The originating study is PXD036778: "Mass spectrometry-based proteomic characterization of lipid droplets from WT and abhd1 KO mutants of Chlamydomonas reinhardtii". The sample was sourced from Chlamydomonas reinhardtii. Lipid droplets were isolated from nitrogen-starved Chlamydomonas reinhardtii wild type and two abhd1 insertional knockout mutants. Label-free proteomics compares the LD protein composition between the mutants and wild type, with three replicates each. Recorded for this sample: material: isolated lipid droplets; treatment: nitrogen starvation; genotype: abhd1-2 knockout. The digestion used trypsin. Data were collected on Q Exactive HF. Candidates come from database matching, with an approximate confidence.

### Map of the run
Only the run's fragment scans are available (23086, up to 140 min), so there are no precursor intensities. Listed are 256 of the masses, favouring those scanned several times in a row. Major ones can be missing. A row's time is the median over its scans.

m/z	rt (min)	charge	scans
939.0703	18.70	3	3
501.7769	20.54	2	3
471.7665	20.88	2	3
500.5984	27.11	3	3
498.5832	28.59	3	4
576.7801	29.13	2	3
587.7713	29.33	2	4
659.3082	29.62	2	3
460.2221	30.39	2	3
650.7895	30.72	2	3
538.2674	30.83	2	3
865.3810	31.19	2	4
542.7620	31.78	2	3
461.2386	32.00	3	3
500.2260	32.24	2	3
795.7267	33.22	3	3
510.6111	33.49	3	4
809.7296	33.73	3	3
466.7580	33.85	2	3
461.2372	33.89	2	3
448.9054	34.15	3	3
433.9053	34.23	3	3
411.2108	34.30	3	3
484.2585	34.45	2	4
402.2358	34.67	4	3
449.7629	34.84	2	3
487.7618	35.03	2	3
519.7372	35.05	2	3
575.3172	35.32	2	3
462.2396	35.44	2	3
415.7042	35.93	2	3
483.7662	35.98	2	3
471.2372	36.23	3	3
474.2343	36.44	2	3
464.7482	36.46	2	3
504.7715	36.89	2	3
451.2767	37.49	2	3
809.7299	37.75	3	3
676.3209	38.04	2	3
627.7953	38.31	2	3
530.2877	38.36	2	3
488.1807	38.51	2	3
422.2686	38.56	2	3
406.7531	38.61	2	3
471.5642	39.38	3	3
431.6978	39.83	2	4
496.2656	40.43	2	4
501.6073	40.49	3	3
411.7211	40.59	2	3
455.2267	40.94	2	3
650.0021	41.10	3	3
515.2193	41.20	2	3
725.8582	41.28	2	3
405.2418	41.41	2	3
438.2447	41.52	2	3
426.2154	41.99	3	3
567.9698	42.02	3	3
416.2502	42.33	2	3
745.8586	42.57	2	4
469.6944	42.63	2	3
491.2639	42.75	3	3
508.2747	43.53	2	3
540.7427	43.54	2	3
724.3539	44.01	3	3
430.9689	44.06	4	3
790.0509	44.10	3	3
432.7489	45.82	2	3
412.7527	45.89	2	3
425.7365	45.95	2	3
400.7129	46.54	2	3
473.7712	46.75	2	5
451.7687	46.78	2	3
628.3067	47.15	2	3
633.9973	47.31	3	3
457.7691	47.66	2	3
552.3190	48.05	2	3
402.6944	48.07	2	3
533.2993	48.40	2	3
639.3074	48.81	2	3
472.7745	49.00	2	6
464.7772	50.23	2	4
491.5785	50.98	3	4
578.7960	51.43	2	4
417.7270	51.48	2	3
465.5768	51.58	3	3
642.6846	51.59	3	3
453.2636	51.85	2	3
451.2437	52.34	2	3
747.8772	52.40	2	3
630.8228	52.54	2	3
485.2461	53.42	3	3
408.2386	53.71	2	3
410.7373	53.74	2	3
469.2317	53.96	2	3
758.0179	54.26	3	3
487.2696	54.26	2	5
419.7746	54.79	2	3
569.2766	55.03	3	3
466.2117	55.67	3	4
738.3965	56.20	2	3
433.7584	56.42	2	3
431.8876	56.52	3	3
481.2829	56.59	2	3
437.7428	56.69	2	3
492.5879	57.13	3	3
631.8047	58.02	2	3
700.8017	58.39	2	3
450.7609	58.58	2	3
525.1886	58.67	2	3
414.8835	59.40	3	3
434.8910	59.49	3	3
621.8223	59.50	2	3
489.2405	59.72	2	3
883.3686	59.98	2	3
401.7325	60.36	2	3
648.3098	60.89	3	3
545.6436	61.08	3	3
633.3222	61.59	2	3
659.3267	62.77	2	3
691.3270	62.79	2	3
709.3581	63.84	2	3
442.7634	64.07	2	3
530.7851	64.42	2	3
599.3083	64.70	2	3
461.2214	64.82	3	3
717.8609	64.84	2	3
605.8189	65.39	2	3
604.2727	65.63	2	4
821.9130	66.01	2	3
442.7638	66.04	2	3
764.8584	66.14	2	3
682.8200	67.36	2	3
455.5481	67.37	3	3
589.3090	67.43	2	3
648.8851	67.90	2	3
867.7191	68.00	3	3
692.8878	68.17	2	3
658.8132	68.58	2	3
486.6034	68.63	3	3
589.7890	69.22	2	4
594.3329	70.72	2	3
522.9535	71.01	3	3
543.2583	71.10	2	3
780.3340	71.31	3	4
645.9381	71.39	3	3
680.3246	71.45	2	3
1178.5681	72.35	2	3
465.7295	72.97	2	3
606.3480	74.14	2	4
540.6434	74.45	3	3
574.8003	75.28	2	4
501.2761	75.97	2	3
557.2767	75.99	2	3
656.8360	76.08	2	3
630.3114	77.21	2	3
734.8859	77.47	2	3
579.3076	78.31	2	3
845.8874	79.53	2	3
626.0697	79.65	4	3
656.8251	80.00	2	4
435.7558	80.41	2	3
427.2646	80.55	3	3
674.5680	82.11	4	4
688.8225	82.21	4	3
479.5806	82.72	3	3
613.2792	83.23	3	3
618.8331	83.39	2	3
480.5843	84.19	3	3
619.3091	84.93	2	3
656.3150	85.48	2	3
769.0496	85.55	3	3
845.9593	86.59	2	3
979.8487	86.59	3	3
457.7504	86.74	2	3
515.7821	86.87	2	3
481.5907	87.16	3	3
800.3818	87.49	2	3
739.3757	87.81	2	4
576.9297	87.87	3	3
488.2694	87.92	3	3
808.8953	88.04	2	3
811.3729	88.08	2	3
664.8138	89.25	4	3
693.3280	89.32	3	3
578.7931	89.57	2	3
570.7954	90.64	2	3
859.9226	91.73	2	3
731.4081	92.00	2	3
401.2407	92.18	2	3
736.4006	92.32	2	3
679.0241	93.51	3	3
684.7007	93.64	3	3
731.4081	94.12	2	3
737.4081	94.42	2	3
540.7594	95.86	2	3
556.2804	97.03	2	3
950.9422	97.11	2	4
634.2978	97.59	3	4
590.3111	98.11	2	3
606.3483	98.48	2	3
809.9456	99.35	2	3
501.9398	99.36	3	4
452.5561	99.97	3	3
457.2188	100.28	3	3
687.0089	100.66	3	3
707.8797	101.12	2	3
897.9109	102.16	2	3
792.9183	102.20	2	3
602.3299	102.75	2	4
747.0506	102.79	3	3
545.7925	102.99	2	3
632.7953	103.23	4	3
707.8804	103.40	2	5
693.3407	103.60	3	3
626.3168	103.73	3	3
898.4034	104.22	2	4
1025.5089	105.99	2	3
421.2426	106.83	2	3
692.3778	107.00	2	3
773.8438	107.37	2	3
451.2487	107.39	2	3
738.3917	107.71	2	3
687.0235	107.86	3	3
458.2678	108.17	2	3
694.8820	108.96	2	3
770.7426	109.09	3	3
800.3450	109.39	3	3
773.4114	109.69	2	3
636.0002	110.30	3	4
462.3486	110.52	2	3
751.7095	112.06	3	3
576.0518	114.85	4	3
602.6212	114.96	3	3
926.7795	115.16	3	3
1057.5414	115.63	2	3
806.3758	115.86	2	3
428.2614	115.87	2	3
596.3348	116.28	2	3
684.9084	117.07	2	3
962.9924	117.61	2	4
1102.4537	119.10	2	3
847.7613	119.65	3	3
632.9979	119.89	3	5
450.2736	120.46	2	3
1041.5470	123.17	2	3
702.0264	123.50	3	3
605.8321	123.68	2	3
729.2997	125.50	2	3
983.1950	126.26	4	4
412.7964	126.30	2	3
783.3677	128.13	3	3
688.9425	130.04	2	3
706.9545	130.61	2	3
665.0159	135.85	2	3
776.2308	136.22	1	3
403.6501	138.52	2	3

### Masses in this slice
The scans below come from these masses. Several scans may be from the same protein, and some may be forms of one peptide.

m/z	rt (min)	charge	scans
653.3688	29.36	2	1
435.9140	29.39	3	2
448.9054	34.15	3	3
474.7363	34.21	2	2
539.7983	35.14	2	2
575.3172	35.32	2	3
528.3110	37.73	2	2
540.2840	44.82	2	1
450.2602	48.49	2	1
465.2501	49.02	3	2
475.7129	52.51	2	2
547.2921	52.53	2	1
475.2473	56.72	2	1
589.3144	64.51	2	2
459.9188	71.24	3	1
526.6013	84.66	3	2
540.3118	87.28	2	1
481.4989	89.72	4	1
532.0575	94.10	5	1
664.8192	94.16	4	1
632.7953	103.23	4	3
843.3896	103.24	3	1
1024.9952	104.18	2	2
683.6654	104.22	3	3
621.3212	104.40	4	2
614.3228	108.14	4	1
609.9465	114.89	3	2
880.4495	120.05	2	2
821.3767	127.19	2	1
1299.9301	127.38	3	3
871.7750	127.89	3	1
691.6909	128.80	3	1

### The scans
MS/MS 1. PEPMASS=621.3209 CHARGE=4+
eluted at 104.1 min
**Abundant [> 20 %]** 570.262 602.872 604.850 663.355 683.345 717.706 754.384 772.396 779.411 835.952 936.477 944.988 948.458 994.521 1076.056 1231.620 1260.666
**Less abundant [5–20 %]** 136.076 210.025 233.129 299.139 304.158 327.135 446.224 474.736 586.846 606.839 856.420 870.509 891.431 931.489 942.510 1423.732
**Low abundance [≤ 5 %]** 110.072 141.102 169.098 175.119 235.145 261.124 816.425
Candidate sequences:
1. APYYVW(diox)IGRLPSVGHALHEER	very likely
Peak annotations: imm. H at 110.07, imm. Y at 136.08, a2 at 141.10, b2 at 169.10, y1 at 175.12, internal-PY-CO at 233.13, internal-PY at 261.12, internal-YY-CO at 299.14, y2 at 304.16, internal-YY at 327.14, y7++ at 446.22, y8++ at 474.74, y4 at 570.26, y17+++ at 663.36, y5 at 683.35, y18+++ at 717.71, y6 at 754.38, y14++ at 779.41, y15++ at 835.95, b15-NH3++ at 856.42, y7 at 891.43, y16-NH3++ at 936.48, y16++ at 944.99, y8 at 948.46, y17++ at 994.52, y18++ at 1076.06, y11 at 1231.62

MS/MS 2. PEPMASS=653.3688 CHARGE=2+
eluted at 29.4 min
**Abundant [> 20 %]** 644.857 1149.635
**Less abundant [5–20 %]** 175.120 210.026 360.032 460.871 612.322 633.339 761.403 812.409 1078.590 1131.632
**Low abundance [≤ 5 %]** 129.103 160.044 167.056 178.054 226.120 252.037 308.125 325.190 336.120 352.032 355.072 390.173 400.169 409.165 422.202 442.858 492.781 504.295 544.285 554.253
Candidate sequences:
1. RAYLEQKLER	near certain
Peak annotations: y1 at 175.12, b8-H2O++ at 492.78, b4 at 504.30, b5 at 633.34, parent-NH3++ at 644.86, b6 at 761.40, y8 at 1078.59, b9 at 1131.63, y9 at 1149.64

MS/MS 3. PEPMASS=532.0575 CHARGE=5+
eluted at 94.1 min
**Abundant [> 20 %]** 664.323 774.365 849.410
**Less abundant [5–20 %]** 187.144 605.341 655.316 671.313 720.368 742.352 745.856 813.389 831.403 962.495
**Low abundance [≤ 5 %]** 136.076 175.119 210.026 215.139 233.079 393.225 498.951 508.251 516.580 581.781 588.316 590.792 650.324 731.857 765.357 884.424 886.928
Candidate sequences:
1. KGDDHAARLESFYGPQAAAYDAFR	very likely
Peak annotations: imm. Y at 136.08, y1 at 175.12, y3 at 393.23, y4 at 508.25, b14+++ at 516.58, b11-H2O++ at 581.78, b11++ at 590.79, b12-H2O++ at 655.32, b12++ at 664.32, y5 at 671.31, y6 at 742.35, b13++ at 745.86, b14-H2O++ at 765.36, b14++ at 774.37, y7 at 813.39, y8 at 884.42, b16++ at 886.93

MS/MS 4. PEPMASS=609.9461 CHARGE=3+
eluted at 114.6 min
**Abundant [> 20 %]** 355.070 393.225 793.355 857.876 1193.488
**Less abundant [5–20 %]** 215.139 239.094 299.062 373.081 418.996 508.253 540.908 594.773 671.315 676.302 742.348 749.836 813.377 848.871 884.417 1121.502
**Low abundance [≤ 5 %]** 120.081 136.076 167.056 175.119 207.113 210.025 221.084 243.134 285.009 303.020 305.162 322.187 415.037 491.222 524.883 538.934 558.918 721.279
Candidate sequences: not identified

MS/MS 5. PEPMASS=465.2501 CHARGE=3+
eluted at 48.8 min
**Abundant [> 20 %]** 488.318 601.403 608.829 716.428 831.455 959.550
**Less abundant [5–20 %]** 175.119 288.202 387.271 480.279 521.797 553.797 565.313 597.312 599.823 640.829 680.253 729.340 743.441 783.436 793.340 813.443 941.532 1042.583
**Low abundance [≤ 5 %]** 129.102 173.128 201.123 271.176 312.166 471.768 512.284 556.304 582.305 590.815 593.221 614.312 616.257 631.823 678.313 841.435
Candidate sequences:
1. LSSM(ox)KDDLTVLR	near certain
Peak annotations: a2 at 173.13, y1 at 175.12, b2 at 201.12, y2-NH3 at 271.18, y2 at 288.20, y3 at 387.27, y8-NH3++ at 471.77, y8++ at 480.28, y4 at 488.32, y9-CH4SO++ at 521.80, y9++ at 553.80, y10-CH4SO++ at 565.31, y10++ at 597.31, y5 at 601.40, y11-CH4SO++ at 608.83, b6-CH4SO at 614.31, y11-H2O++ at 631.82, y11++ at 640.83, b6 at 678.31, y6 at 716.43, b7-CH4SO at 729.34, b7 at 793.34, y7-H2O at 813.44, y7 at 831.46, y8-H2O at 941.53, y8 at 959.55, y9-CH4SO at 1042.58

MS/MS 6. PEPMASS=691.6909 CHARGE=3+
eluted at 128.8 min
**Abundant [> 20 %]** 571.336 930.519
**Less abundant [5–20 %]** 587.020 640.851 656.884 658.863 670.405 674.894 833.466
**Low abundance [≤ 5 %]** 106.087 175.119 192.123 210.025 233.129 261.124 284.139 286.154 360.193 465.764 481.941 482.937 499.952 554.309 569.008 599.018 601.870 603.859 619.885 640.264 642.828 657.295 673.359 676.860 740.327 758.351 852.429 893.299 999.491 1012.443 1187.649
Candidate sequences:
1. VWEQNTQGSIPYVPWLR	near certain
Peak annotations: y1 at 175.12, internal-PY-CO at 233.13, internal-PY at 261.12, internal-PW at 284.14, b2 at 286.15, internal-PYV at 360.19, y7++ at 465.76, y4-NH3 at 554.31, y4 at 571.34, b5-NH3 at 640.26, b5 at 657.30, y5 at 670.41, b6-H2O at 740.33, b6 at 758.35, y6 at 833.47, y7 at 930.52, b9-H2O at 1012.44, y10 at 1187.65

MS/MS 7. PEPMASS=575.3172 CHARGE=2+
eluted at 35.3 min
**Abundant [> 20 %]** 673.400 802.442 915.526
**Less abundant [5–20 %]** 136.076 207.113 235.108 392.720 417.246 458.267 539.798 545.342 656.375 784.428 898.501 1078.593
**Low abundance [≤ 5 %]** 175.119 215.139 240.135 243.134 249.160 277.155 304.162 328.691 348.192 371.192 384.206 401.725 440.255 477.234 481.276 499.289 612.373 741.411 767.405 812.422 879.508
Relative to scan 2, the neutral mass is about 156.10 Da lighter. Recurring here: that scan's y1 and y8. Moved by the same mass: scan 2's b4 to 348.19 (b3 here), b5 to 477.23 (b4 here).
Candidate sequences:
1. AYLEQKLER	near certain
Peak annotations: imm. Y at 136.08, y1 at 175.12, a2 at 207.11, internal-LE-CO at 215.14, b2 at 235.11, internal-LE at 243.13, internal-YL-CO at 249.16, internal-YL at 277.16, y2 at 304.16, y5-NH3++ at 328.69, b3 at 348.19, internal-LEQ at 371.19, y6-H2O++ at 392.72, y6++ at 401.73, y3 at 417.25, y7++ at 458.27, b4 at 477.23, internal-LEQK at 499.29, y8++ at 539.80, y4 at 545.34, y5-NH3 at 656.38, y5 at 673.40, y6-H2O at 784.43, y6 at 802.44, y7-NH3 at 898.50, y7 at 915.53, y8 at 1078.59

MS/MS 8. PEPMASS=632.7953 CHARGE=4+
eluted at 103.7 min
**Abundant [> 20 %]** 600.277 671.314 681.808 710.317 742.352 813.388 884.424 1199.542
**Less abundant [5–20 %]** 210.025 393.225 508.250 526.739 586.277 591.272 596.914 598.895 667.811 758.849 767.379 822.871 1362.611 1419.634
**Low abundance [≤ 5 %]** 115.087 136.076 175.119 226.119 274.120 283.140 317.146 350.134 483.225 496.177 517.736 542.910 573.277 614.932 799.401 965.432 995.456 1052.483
Compared with scan 3, the neutral mass is about 128.10 Da lighter. Shared peaks include scan 3's y1, y3, y4, y5, y6, y7 and y8. Moved by the same mass, divided by the ion's charge: that scan's b11++ to 526.74 (b10++ here), b12++ to 600.28 (b11++ here), b13++ to 681.81 (b12++ here), b14++ to 710.32 (b13++ here), b16++ to 822.87 (b15++ here).
Candidate sequences:
1. GDDHAARLESFYGPQAAAYDAFR	near certain
Peak annotations: imm. Y at 136.08, y1 at 175.12, internal-PQ at 226.12, internal-GPQ at 283.14, internal-AYD at 350.13, y3 at 393.23, b9++ at 483.23, b5 at 496.18, y4 at 508.25, b10-H2O++ at 517.74, b10++ at 526.74, b11-H2O++ at 591.27, b11++ at 600.28, y5 at 671.31, b12++ at 681.81, b13++ at 710.32, y6 at 742.35, b14++ at 758.85, y7 at 813.39, b15++ at 822.87, y8 at 884.42, b9 at 965.43, y9-NH3 at 995.46, b10 at 1052.48, b11 at 1199.54, b12 at 1362.61, b13 at 1419.63

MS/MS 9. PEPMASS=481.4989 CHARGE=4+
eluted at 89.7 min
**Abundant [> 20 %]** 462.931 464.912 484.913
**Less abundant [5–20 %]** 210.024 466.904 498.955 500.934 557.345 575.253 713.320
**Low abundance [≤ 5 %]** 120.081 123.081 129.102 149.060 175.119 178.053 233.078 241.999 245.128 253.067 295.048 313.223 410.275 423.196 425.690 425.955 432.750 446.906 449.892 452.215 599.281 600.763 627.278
Candidate sequences:
1. KLAPFLSQTSHNFW(diox)SK	toss-up
Peak annotations: imm. F at 120.08, y1-H2O at 129.10, b3 at 313.22, b4 at 410.28, y6++ at 425.69, y3 at 452.22, b5 at 557.35, y9-NH3++ at 575.25, y4 at 599.28, y10++ at 627.28, y5 at 713.32

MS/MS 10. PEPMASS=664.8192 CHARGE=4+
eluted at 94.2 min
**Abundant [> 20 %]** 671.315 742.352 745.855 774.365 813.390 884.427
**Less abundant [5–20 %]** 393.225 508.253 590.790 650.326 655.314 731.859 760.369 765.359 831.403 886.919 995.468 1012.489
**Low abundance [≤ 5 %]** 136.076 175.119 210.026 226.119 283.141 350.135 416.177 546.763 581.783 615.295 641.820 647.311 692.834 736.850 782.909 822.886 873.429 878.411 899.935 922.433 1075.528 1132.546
The same neutral mass as scan 3, at another charge and at about the same time. The peaks in common include that scan's b16++, y1, y3, y4, y5, y6, y7 and y8.
Candidate sequences:
1. KGDDHAARLESFYGPQAAAYDAFR	near certain
Peak annotations: imm. Y at 136.08, y1 at 175.12, internal-PQ at 226.12, b3-H2O at 283.14, internal-AYD at 350.14, y3 at 393.23, b4 at 416.18, y4 at 508.25, y10-NH3++ at 546.76, b11-H2O++ at 581.78, b11++ at 590.79, b17+++ at 615.30, b12-H2O++ at 655.31, y5 at 671.32, b13-H2O++ at 736.85, y6 at 742.35, b13++ at 745.86, b14-H2O++ at 765.36, b14++ at 774.37, y7 at 813.39, b15++ at 822.89, b16-NH3++ at 878.41, y8 at 884.43, b16++ at 886.92, b17++ at 922.43, y9-NH3 at 995.47, y9 at 1012.49, b10-H2O at 1075.53

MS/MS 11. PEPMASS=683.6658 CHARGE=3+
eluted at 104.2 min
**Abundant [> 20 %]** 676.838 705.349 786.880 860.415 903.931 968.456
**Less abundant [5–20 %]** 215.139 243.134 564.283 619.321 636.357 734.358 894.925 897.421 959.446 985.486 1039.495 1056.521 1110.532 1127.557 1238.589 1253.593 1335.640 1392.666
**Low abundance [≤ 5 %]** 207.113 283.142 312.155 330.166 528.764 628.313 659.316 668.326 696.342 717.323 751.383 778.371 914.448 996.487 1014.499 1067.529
Candidate sequences:
1. LESFYGPQAAAYDAFRSR	near certain
Peak annotations: a2 at 215.14, b2 at 243.13, internal-GPQ at 283.14, b3-H2O at 312.16, b3 at 330.17, y9++ at 528.76, y10++ at 564.28, y11++ at 628.31, y5 at 636.36, y12-NH3++ at 668.33, y12++ at 676.84, y13-H2O++ at 696.34, y13++ at 705.35, y6-NH3 at 734.36, y6 at 751.38, y14-NH3++ at 778.37, y14++ at 786.88, y15++ at 860.42, y16-H2O++ at 894.93, y7-NH3 at 897.42, y16++ at 903.93, y7 at 914.45, y17-H2O++ at 959.45, y17++ at 968.46, y8 at 985.49, y9-NH3 at 1039.50, y9 at 1056.52, y10-NH3 at 1110.53, y10 at 1127.56, y11-NH3 at 1238.59, y12-NH3 at 1335.64, y13-NH3 at 1392.67

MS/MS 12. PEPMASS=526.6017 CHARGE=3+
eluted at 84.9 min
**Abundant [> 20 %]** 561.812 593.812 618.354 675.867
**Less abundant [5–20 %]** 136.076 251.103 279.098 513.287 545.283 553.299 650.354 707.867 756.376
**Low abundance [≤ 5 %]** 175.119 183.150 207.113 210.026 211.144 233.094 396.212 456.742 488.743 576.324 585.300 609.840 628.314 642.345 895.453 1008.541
Candidate sequences:
1. YDLPLRQM(ox)PWSR	near certain
Peak annotations: imm. Y at 136.08, y1 at 175.12, a2 at 251.10, b2 at 279.10, y9+++ at 396.21, y7-CH4SO++ at 456.74, y7++ at 488.74, y4 at 545.28, y9-CH4SO++ at 561.81, y9-NH3++ at 585.30, y9++ at 593.81, y10-CH4SO++ at 618.35, y10++ at 650.35, y11-CH4SO++ at 675.87, y11++ at 707.87, y6-CH4SO at 756.38

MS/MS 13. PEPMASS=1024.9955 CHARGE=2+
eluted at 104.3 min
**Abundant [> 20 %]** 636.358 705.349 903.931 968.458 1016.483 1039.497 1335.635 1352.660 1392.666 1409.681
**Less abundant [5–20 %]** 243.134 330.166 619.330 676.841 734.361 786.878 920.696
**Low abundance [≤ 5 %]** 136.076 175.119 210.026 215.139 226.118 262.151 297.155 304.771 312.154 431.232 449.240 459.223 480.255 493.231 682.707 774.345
The same neutral mass as scan 11, in a different charge state and at about the same time. The peaks in common include that scan's b2, b3, y5, y12++, y13++, y14++, y16++ and y17++.
Candidate sequences:
1. LESFYGPQAAAYDAFRSR	near certain
Peak annotations: imm. Y at 136.08, y1 at 175.12, a2 at 215.14, internal-PQ at 226.12, b2 at 243.13, y2 at 262.15, internal-PQA at 297.16, b3-H2O at 312.15, b3 at 330.17, b4-H2O at 459.22, y5-NH3 at 619.33, y5 at 636.36, y12++ at 676.84, y13++ at 705.35, y6-NH3 at 734.36, y14++ at 786.88, y16++ at 903.93, y17++ at 968.46, parent-NH3++ at 1016.48, y9-NH3 at 1039.50, y12-NH3 at 1335.64, y12 at 1352.66, y13-NH3 at 1392.67, y13 at 1409.68

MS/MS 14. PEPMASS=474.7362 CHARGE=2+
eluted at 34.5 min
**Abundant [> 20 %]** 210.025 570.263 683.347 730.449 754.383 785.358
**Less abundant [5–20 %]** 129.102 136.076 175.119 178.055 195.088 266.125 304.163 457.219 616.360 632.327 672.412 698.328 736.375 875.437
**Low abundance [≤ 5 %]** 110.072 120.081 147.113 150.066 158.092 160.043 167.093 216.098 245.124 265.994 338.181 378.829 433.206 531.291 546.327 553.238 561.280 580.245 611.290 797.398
Compared with scan 1, this peptide measures about 1533.80 Da lighter. The peaks in common include scan 1's y1, y2, y4, y5 and y6.
Candidate sequences:
1. GHALHEER	near certain
Peak annotations: imm. H at 110.07, y1-NH3 at 158.09, a2 at 167.09, y1 at 175.12, b2 at 195.09, b3 at 266.13, y2 at 304.16, y3 at 433.21, y4-NH3 at 553.24, y4 at 570.26, y5 at 683.35, y6-H2O at 736.38, y6 at 754.38

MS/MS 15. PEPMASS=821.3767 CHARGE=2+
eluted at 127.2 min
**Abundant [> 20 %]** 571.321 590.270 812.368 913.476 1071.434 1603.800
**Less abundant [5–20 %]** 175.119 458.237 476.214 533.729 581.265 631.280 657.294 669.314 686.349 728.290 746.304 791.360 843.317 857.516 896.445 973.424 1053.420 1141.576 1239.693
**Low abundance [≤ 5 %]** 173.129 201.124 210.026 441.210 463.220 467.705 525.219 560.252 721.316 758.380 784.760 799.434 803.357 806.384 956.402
Candidate sequences: no peptide assigned

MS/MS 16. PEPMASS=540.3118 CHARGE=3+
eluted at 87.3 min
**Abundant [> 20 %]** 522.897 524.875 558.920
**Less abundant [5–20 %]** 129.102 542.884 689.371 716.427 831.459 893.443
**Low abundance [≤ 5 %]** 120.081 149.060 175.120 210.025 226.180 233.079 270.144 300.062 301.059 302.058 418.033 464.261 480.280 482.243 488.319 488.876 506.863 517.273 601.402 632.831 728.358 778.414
Compared with scan 5, this peptide measures about 225.19 Da heavier. Shared peaks include scan 5's y1, y4, y5, y6, y7 and y8++.
Candidate sequences:
1. LKLSSMKDDLTVLR	near certain
Peak annotations: y1 at 175.12, y8++ at 480.28, y4 at 488.32, y5 at 601.40, y11++ at 632.83, y12++ at 689.37, y6 at 716.43, y7 at 831.46

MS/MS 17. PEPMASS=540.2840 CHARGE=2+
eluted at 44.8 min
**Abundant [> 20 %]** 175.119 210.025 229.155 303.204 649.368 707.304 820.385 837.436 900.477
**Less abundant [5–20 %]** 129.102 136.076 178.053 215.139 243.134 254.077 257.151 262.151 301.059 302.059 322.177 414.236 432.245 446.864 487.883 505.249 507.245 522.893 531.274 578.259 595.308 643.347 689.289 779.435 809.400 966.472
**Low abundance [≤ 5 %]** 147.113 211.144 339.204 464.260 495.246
Candidate sequences:
1. IEELYEK(fo)K	very likely
Peak annotations: y1-H2O at 129.10, imm. Y at 136.08, y1 at 147.11, a2 at 215.14, b2 at 243.13, y2 at 303.20, y3-H2O at 414.24, y3 at 432.25, parent-H2O++ at 531.27, y4 at 595.31, y6 at 837.44, y7 at 966.47

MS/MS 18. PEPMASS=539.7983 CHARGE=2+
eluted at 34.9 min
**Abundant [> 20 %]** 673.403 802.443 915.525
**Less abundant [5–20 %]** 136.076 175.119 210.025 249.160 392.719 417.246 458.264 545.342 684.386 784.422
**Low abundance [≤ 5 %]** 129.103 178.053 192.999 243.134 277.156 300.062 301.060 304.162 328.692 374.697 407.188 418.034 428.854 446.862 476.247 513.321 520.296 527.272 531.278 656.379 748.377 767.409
Compared with scan 7, this peptide measures about 71.04 Da lighter. The peaks in common include that scan's y1, y2, y3, y4, y5, y6, y7 and y7++. Moved by the same mass: scan 7's b3 to 277.16 (b2 here).
Candidate sequences:
1. YLEQKLER	near certain
Peak annotations: imm. Y at 136.08, y1 at 175.12, internal-LE at 243.13, a2 at 249.16, b2 at 277.16, y2 at 304.16, y5-NH3++ at 328.69, y6-H2O++ at 392.72, y3 at 417.25, y7++ at 458.26, parent-NH3++ at 531.28, y4 at 545.34, y5-NH3 at 656.38, y5 at 673.40, y6-H2O at 784.42, y6 at 802.44, y7 at 915.53

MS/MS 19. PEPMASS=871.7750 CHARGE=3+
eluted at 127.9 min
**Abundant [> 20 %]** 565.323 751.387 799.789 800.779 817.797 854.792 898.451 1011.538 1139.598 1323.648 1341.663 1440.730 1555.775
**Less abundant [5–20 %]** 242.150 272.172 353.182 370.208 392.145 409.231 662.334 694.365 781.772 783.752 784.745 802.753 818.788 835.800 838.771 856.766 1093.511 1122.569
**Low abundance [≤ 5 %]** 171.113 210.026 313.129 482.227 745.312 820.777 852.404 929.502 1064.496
Candidate sequences:
1. VAIQQLEFEDVW(ox)QLFGEGVHPR	very likely
Peak annotations: b2 at 171.11, internal-IQ at 242.15, y2 at 272.17, internal-IQQ at 370.21, internal-FED at 392.15, y3 at 409.23, y5 at 565.32, y11-H2O++ at 662.33, y6 at 694.37, y7 at 751.39, y8 at 898.45, b8 at 929.50, y9 at 1011.54, y10-NH3 at 1122.57, y10 at 1139.60, y11-H2O at 1323.65, y11 at 1341.66, y12 at 1440.73, y13 at 1555.78

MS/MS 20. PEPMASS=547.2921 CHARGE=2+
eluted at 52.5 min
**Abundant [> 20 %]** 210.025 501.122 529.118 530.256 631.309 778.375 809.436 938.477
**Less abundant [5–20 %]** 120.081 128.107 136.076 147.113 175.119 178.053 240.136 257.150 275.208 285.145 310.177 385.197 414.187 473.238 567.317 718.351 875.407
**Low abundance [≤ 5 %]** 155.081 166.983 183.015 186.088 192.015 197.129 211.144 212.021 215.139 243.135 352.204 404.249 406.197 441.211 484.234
Candidate sequences:
1. (ac)-IEELYEKK	very likely
Peak annotations: a1 at 128.11, imm. Y at 136.08, y1 at 147.11, a2 at 257.15, y2 at 275.21, b2 at 285.15, y3 at 404.25, internal-ELY at 406.20, b3 at 414.19, y4 at 567.32, y6 at 809.44, y7 at 938.48

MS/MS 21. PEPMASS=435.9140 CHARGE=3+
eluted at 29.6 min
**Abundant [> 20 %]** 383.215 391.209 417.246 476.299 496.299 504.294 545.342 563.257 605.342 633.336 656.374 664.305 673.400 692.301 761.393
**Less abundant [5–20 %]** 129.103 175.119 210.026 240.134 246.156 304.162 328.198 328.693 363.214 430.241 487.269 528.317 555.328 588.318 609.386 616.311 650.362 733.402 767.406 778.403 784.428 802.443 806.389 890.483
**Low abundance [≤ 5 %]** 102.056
Same neutral mass as scan 2, in a different charge state and at about the same time. Recurring here: that scan's b4, b5, b6 and y1.
Candidate sequences:
1. RAYLEQKLER	near certain
Peak annotations: imm. E at 102.06, y1 at 175.12, y2 at 304.16, y5-H2O++ at 328.20, y5-NH3++ at 328.69, a3 at 363.21, b3 at 391.21, y3 at 417.25, parent-NH3+++ at 430.24, a4 at 476.30, b4-NH3 at 487.27, b4 at 504.29, y4-NH3 at 528.32, y4 at 545.34, a5 at 605.34, b5-NH3 at 616.31, b5 at 633.34, y5-NH3 at 656.37, y5 at 673.40, a6 at 733.40, b6 at 761.39, y6-H2O at 784.43, y6 at 802.44

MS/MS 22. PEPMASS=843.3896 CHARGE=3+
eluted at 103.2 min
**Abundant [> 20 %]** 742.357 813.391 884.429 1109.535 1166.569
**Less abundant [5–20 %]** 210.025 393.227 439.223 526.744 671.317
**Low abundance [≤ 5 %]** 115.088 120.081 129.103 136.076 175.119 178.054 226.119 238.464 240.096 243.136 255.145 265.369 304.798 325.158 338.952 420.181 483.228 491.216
Same neutral mass as scan 8, at another charge. Shared peaks include that scan's b9++, b10++, y1, y3, y5, y6, y7 and y8.
Candidate sequences:
1. GDDHAARLESFYGPQAAAYDAFR	very likely
Peak annotations: imm. F at 120.08, imm. Y at 136.08, y1 at 175.12, internal-PQ at 226.12, internal-LE at 243.14, y3 at 393.23, b9++ at 483.23, b10++ at 526.74, y5 at 671.32, y6 at 742.36, y7 at 813.39, y8 at 884.43, y10 at 1109.54, y11 at 1166.57

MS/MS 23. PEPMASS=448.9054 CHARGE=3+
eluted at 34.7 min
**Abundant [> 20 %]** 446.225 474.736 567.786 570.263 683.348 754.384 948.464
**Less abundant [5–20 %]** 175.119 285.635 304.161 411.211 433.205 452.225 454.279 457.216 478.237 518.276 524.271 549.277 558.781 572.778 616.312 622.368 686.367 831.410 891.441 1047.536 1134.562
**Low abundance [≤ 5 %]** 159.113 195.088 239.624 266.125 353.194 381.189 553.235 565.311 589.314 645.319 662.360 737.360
Compared with scan 14, this peptide measures about 396.24 Da heavier. Recurring here: that scan's y1, y2, y3, y4, y5 and y6. Shifted by that mass: scan 14's b3 to 662.36 (b7 here).
Candidate sequences:
1. LPSVGHALHEER	near certain
Peak annotations: y1 at 175.12, internal-GH at 195.09, internal-GHA at 266.13, y4++ at 285.64, y2 at 304.16, internal-SVGH at 381.19, y11+++ at 411.21, y3 at 433.21, y7++ at 446.23, y8++ at 474.74, internal-PSVGH at 478.24, y9++ at 524.27, internal-PSVGHA at 549.28, y4-NH3 at 553.24, y10-H2O++ at 558.78, y10++ at 567.79, y4 at 570.26, y11++ at 616.31, b7 at 662.36, y5 at 683.35, y6-NH3 at 737.36, y6 at 754.38, y7 at 891.44, y8 at 948.46, y9 at 1047.54, y10 at 1134.56

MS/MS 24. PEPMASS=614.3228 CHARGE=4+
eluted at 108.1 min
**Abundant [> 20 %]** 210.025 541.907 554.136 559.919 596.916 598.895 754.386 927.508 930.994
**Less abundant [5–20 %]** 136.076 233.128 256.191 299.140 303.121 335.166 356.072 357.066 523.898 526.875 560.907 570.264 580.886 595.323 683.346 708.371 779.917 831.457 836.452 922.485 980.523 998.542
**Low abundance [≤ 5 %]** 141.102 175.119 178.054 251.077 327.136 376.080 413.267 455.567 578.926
Candidate sequences:
1. APYYVW(kyn)IGRLPSVGHALHEER	long shot
Peak annotations: imm. Y at 136.08, a2 at 141.10, y1 at 175.12, y4 at 570.26, y5 at 683.35, y18+++ at 708.37, y6 at 754.39, y16-NH3++ at 922.49, y16++ at 930.99, y17++ at 980.52

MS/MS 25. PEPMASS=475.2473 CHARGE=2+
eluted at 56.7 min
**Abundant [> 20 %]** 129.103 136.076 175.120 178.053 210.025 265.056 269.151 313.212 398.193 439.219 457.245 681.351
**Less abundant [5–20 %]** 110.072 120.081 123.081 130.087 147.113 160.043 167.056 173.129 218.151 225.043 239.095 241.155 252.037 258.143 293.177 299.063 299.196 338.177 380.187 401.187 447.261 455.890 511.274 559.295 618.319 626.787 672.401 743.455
Candidate sequences:
1. (+26)-IEELYEK	very likely
Peak annotations: y1-H2O at 129.10, y1-NH3 at 130.09, imm. Y at 136.08, y1 at 147.11, a2 at 241.16, y2-H2O at 258.14, b2 at 269.15, b3-H2O at 380.19, b3 at 398.19, y3 at 439.22, b4 at 511.27, y5 at 681.35

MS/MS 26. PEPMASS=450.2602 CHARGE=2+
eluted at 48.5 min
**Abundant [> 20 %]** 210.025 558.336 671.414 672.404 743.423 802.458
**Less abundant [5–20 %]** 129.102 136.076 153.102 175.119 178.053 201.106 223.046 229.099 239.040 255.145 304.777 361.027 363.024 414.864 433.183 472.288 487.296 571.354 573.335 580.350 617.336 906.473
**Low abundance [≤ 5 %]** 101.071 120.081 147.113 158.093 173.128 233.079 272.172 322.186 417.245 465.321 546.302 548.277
Candidate sequences:
1. PMLAAVAAR	near certain
Peak annotations: y1-NH3 at 158.09, y1 at 175.12, a2 at 201.11, b2 at 229.10, y5 at 487.30, y6 at 558.34, y7 at 671.41, y8 at 802.46

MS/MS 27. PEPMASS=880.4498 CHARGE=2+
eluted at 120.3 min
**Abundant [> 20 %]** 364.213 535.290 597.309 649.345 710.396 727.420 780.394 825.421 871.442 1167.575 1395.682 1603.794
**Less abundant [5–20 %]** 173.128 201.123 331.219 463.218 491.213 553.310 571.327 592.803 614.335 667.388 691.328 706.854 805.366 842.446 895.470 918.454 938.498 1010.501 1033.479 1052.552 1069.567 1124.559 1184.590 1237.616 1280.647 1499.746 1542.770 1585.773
Candidate sequences:
1. SIFDIDNIDIGPERR	near certain
Peak annotations: a2 at 173.13, b2 at 201.12, y2 at 331.22, b4 at 463.22, internal-FDID at 491.21, y9++ at 535.29, y10++ at 592.80, y5-NH3 at 597.31, y5 at 614.34, y11++ at 649.35, b6 at 691.33, y12++ at 706.85, y6-NH3 at 710.40, y6 at 727.42, y13++ at 780.39, b7 at 805.37, y7-NH3 at 825.42, y7 at 842.45, parent-H2O++ at 871.44, b8 at 918.45, y8-NH3 at 938.50, b9 at 1033.48, y9-NH3 at 1052.55, y9 at 1069.57, y10-NH3 at 1167.58, y10 at 1184.59, y11-NH3 at 1280.65, y12-NH3 at 1395.68, b14 at 1585.77

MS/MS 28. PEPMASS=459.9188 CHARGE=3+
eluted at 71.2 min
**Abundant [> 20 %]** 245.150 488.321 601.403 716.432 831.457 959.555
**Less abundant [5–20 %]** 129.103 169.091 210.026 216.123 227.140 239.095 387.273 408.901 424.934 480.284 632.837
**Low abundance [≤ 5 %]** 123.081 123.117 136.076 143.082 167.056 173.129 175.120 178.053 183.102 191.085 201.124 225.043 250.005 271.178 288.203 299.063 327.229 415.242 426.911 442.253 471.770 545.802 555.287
Against scan 5, the neutral mass is about 15.99 Da lighter. Shared peaks include that scan's y2, y3, y4, y5, y6, y7, y8 and y8++. Moved by the same mass, divided by the ion's charge: scan 5's y9++ to 545.80, y11++ to 632.84.
Candidate sequences:
1. LSSMKDDLTVLR	near certain
Peak annotations: a2 at 173.13, y1 at 175.12, b2 at 201.12, y2-NH3 at 271.18, y2 at 288.20, y3 at 387.27, y8-NH3++ at 471.77, y8++ at 480.28, y4 at 488.32, y9++ at 545.80, y5 at 601.40, y11++ at 632.84, y6 at 716.43, y7 at 831.46, y8 at 959.56

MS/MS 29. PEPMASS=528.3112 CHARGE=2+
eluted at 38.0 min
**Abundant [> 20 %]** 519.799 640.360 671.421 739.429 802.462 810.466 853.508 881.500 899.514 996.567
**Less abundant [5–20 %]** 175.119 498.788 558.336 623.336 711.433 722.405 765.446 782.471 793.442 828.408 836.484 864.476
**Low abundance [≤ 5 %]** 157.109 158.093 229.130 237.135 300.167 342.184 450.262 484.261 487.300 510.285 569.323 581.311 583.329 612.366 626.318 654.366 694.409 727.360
Compared with scan 26, this peptide measures about 156.10 Da heavier. The peaks in common include scan 26's y1, y5, y6, y7 and y8.
Candidate sequences:
1. RPMLAAVAAR	near certain
Peak annotations: y1-H2O at 157.11, y1-NH3 at 158.09, y1 at 175.12, y2-NH3 at 229.13, b2-NH3 at 237.14, y3-NH3 at 300.17, internal-PML at 342.18, y9++ at 450.26, internal-PMLAA at 484.26, y5 at 487.30, parent-NH3++ at 519.80, y6 at 558.34, b5 at 569.32, internal-PMLAAV at 583.33, a6 at 612.37, b6-NH3 at 623.34, b6 at 640.36, y7 at 671.42, a7 at 711.43, b7-NH3 at 722.41, b7 at 739.43, a8 at 782.47, b8-NH3 at 793.44, y8 at 802.46, b8 at 810.47, a9 at 853.51, b9-NH3 at 864.48, b9 at 881.50, y9 at 899.51

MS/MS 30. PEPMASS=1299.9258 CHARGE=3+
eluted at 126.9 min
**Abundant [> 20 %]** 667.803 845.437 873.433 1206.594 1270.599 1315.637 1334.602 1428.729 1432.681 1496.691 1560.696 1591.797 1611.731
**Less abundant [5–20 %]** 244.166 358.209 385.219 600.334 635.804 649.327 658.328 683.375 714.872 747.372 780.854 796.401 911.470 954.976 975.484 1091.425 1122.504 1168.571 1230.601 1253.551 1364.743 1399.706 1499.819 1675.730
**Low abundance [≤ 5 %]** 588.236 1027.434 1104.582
Candidate sequences:
1. VERPPM(ox)FPPTFLYTQSWEDPEPDMEVM(diox)EINPK	long shot
2. VERPPM(ox)FPPTFLYTQSWEDPEPDM(diox)EVMEINPK	long shot
Too few site-determining ions to place the modification firmly.
Peak annotations under the best match: y2 at 244.17, y3 at 358.21, b3 at 385.22, y5 at 600.33, b11-H2O++ at 649.33, b11++ at 658.33, y11++ at 667.80, b12++ at 714.87, y13++ at 780.85, b13++ at 796.40, a7 at 845.44, b7 at 873.43, b10-CH4SO at 1104.58, y9 at 1122.50, b10 at 1168.57, b11 at 1315.64, y11 at 1334.60, b12-CH4SO at 1364.74, b12 at 1428.73, y13 at 1560.70, b13 at 1591.80, y14 at 1675.73

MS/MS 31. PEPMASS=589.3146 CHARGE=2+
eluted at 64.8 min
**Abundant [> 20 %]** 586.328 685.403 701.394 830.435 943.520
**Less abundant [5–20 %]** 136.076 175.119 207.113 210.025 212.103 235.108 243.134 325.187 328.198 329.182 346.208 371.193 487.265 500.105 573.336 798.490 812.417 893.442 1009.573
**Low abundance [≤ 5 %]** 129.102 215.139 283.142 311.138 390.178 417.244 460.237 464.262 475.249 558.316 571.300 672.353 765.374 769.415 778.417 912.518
Relative to scan 7, this peptide measures about 27.99 Da heavier. Shared peaks include scan 7's b2, y1 and y3. Moved by the same mass: scan 7's y4 to 573.34, y5 to 701.39, y6 to 830.44, y7 to 943.52.
Candidate sequences:
1. AYLEQK(fo)LER	very likely
Peak annotations: imm. Y at 136.08, y1 at 175.12, a2 at 207.11, internal-LE-CO at 215.14, b2 at 235.11, internal-LE at 243.13, internal-LEQ at 371.19, y3 at 417.24, y4 at 573.34, y5 at 701.39, y6 at 830.44, y7 at 943.52

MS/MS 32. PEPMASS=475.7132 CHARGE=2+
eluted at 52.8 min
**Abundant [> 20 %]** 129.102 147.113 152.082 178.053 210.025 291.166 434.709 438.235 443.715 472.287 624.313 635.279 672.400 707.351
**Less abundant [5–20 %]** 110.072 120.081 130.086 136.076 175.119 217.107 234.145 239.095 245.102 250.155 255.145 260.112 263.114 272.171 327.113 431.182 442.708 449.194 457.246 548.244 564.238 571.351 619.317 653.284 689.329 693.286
Candidate sequences:
1. (ac)-HM(ox)WFGSK	very likely
Peak annotations: imm. H at 110.07, imm. F at 120.08, y1-H2O at 129.10, y1-NH3 at 130.09, y1 at 147.11, a1 at 152.08, y2 at 234.15, b2-CH4SO at 263.11, y3 at 291.17, b2 at 327.11, y4 at 438.24, parent-CH4SO++ at 443.72, b3-CH4SO at 449.19, y5 at 624.31, b5-CH4SO at 653.28, y6-CH4SO at 707.35

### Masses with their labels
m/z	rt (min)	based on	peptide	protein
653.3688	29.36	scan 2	RAYLEQKLER	BTA1
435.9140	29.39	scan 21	RAYLEQKLER	BTA1
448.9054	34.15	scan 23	LPSVGHALHEER	BTA1
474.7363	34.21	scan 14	GHALHEER	BTA1
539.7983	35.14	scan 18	YLEQKLER	BTA1
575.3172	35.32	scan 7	AYLEQKLER	BTA1
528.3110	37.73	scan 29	RPMLAAVAAR	BTA1
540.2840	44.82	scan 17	IEELYEK(fo)K	BTA1
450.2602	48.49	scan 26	PMLAAVAAR	BTA1
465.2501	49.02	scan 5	LSSM(ox)KDDLTVLR	BTA1
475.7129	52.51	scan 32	(ac)-HM(ox)WFGSK	BTA1
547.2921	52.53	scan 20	(ac)-IEELYEKK	BTA1
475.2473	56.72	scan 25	(+26)-IEELYEK	BTA1
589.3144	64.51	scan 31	AYLEQK(fo)LER	BTA1
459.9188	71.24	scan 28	LSSMKDDLTVLR	BTA1
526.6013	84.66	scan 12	YDLPLRQM(ox)PWSR	BTA1
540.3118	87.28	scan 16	LKLSSMKDDLTVLR	BTA1
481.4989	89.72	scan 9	KLAPFLSQTSHNFW(diox)SK (only a guess)	BTA1, if the peptide is right
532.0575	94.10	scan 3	KGDDHAARLESFYGPQAAAYDAFR	BTA1
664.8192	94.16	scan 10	KGDDHAARLESFYGPQAAAYDAFR	BTA1
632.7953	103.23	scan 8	GDDHAARLESFYGPQAAAYDAFR	BTA1
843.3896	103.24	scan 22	GDDHAARLESFYGPQAAAYDAFR	BTA1
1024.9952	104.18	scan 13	LESFYGPQAAAYDAFRSR	BTA1
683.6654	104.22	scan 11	LESFYGPQAAAYDAFRSR	BTA1
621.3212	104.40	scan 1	APYYVW(diox)IGRLPSVGHALHEER	BTA1
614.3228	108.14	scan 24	APYYVW(kyn)IGRLPSVGHALHEER (only a guess)	BTA1, if the peptide is right
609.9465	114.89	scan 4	unknown	-
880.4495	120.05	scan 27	SIFDIDNIDIGPERR	BTA1
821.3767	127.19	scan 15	unknown	-
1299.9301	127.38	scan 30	VERPPM(ox)FPPTFLYTQSWEDPEPDMEVM(diox)EINPK (only a guess)	BTA1, if the peptide is right
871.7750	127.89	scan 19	VAIQQLEFEDVW(ox)QLFGEGVHPR	BTA1
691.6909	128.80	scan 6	VWEQNTQGSIPYVPWLR	BTA1

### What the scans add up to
- Scans 1, 2, 3, 5, 6, 7, 8, 10, 11, 12, 13, 14, 16, 17, 18, 19, 20, 21, 22, 23, 25, 26, 27, 28, 29, 31 and 32: 20 peptides of Betaine lipid synthase (BTA1, Q6DN05). These scans cover residues 22-68, 74-83, 203-214, 220-281 and 355-384 of its 666 residues. Scans 9, 24 and 30 may belong here too.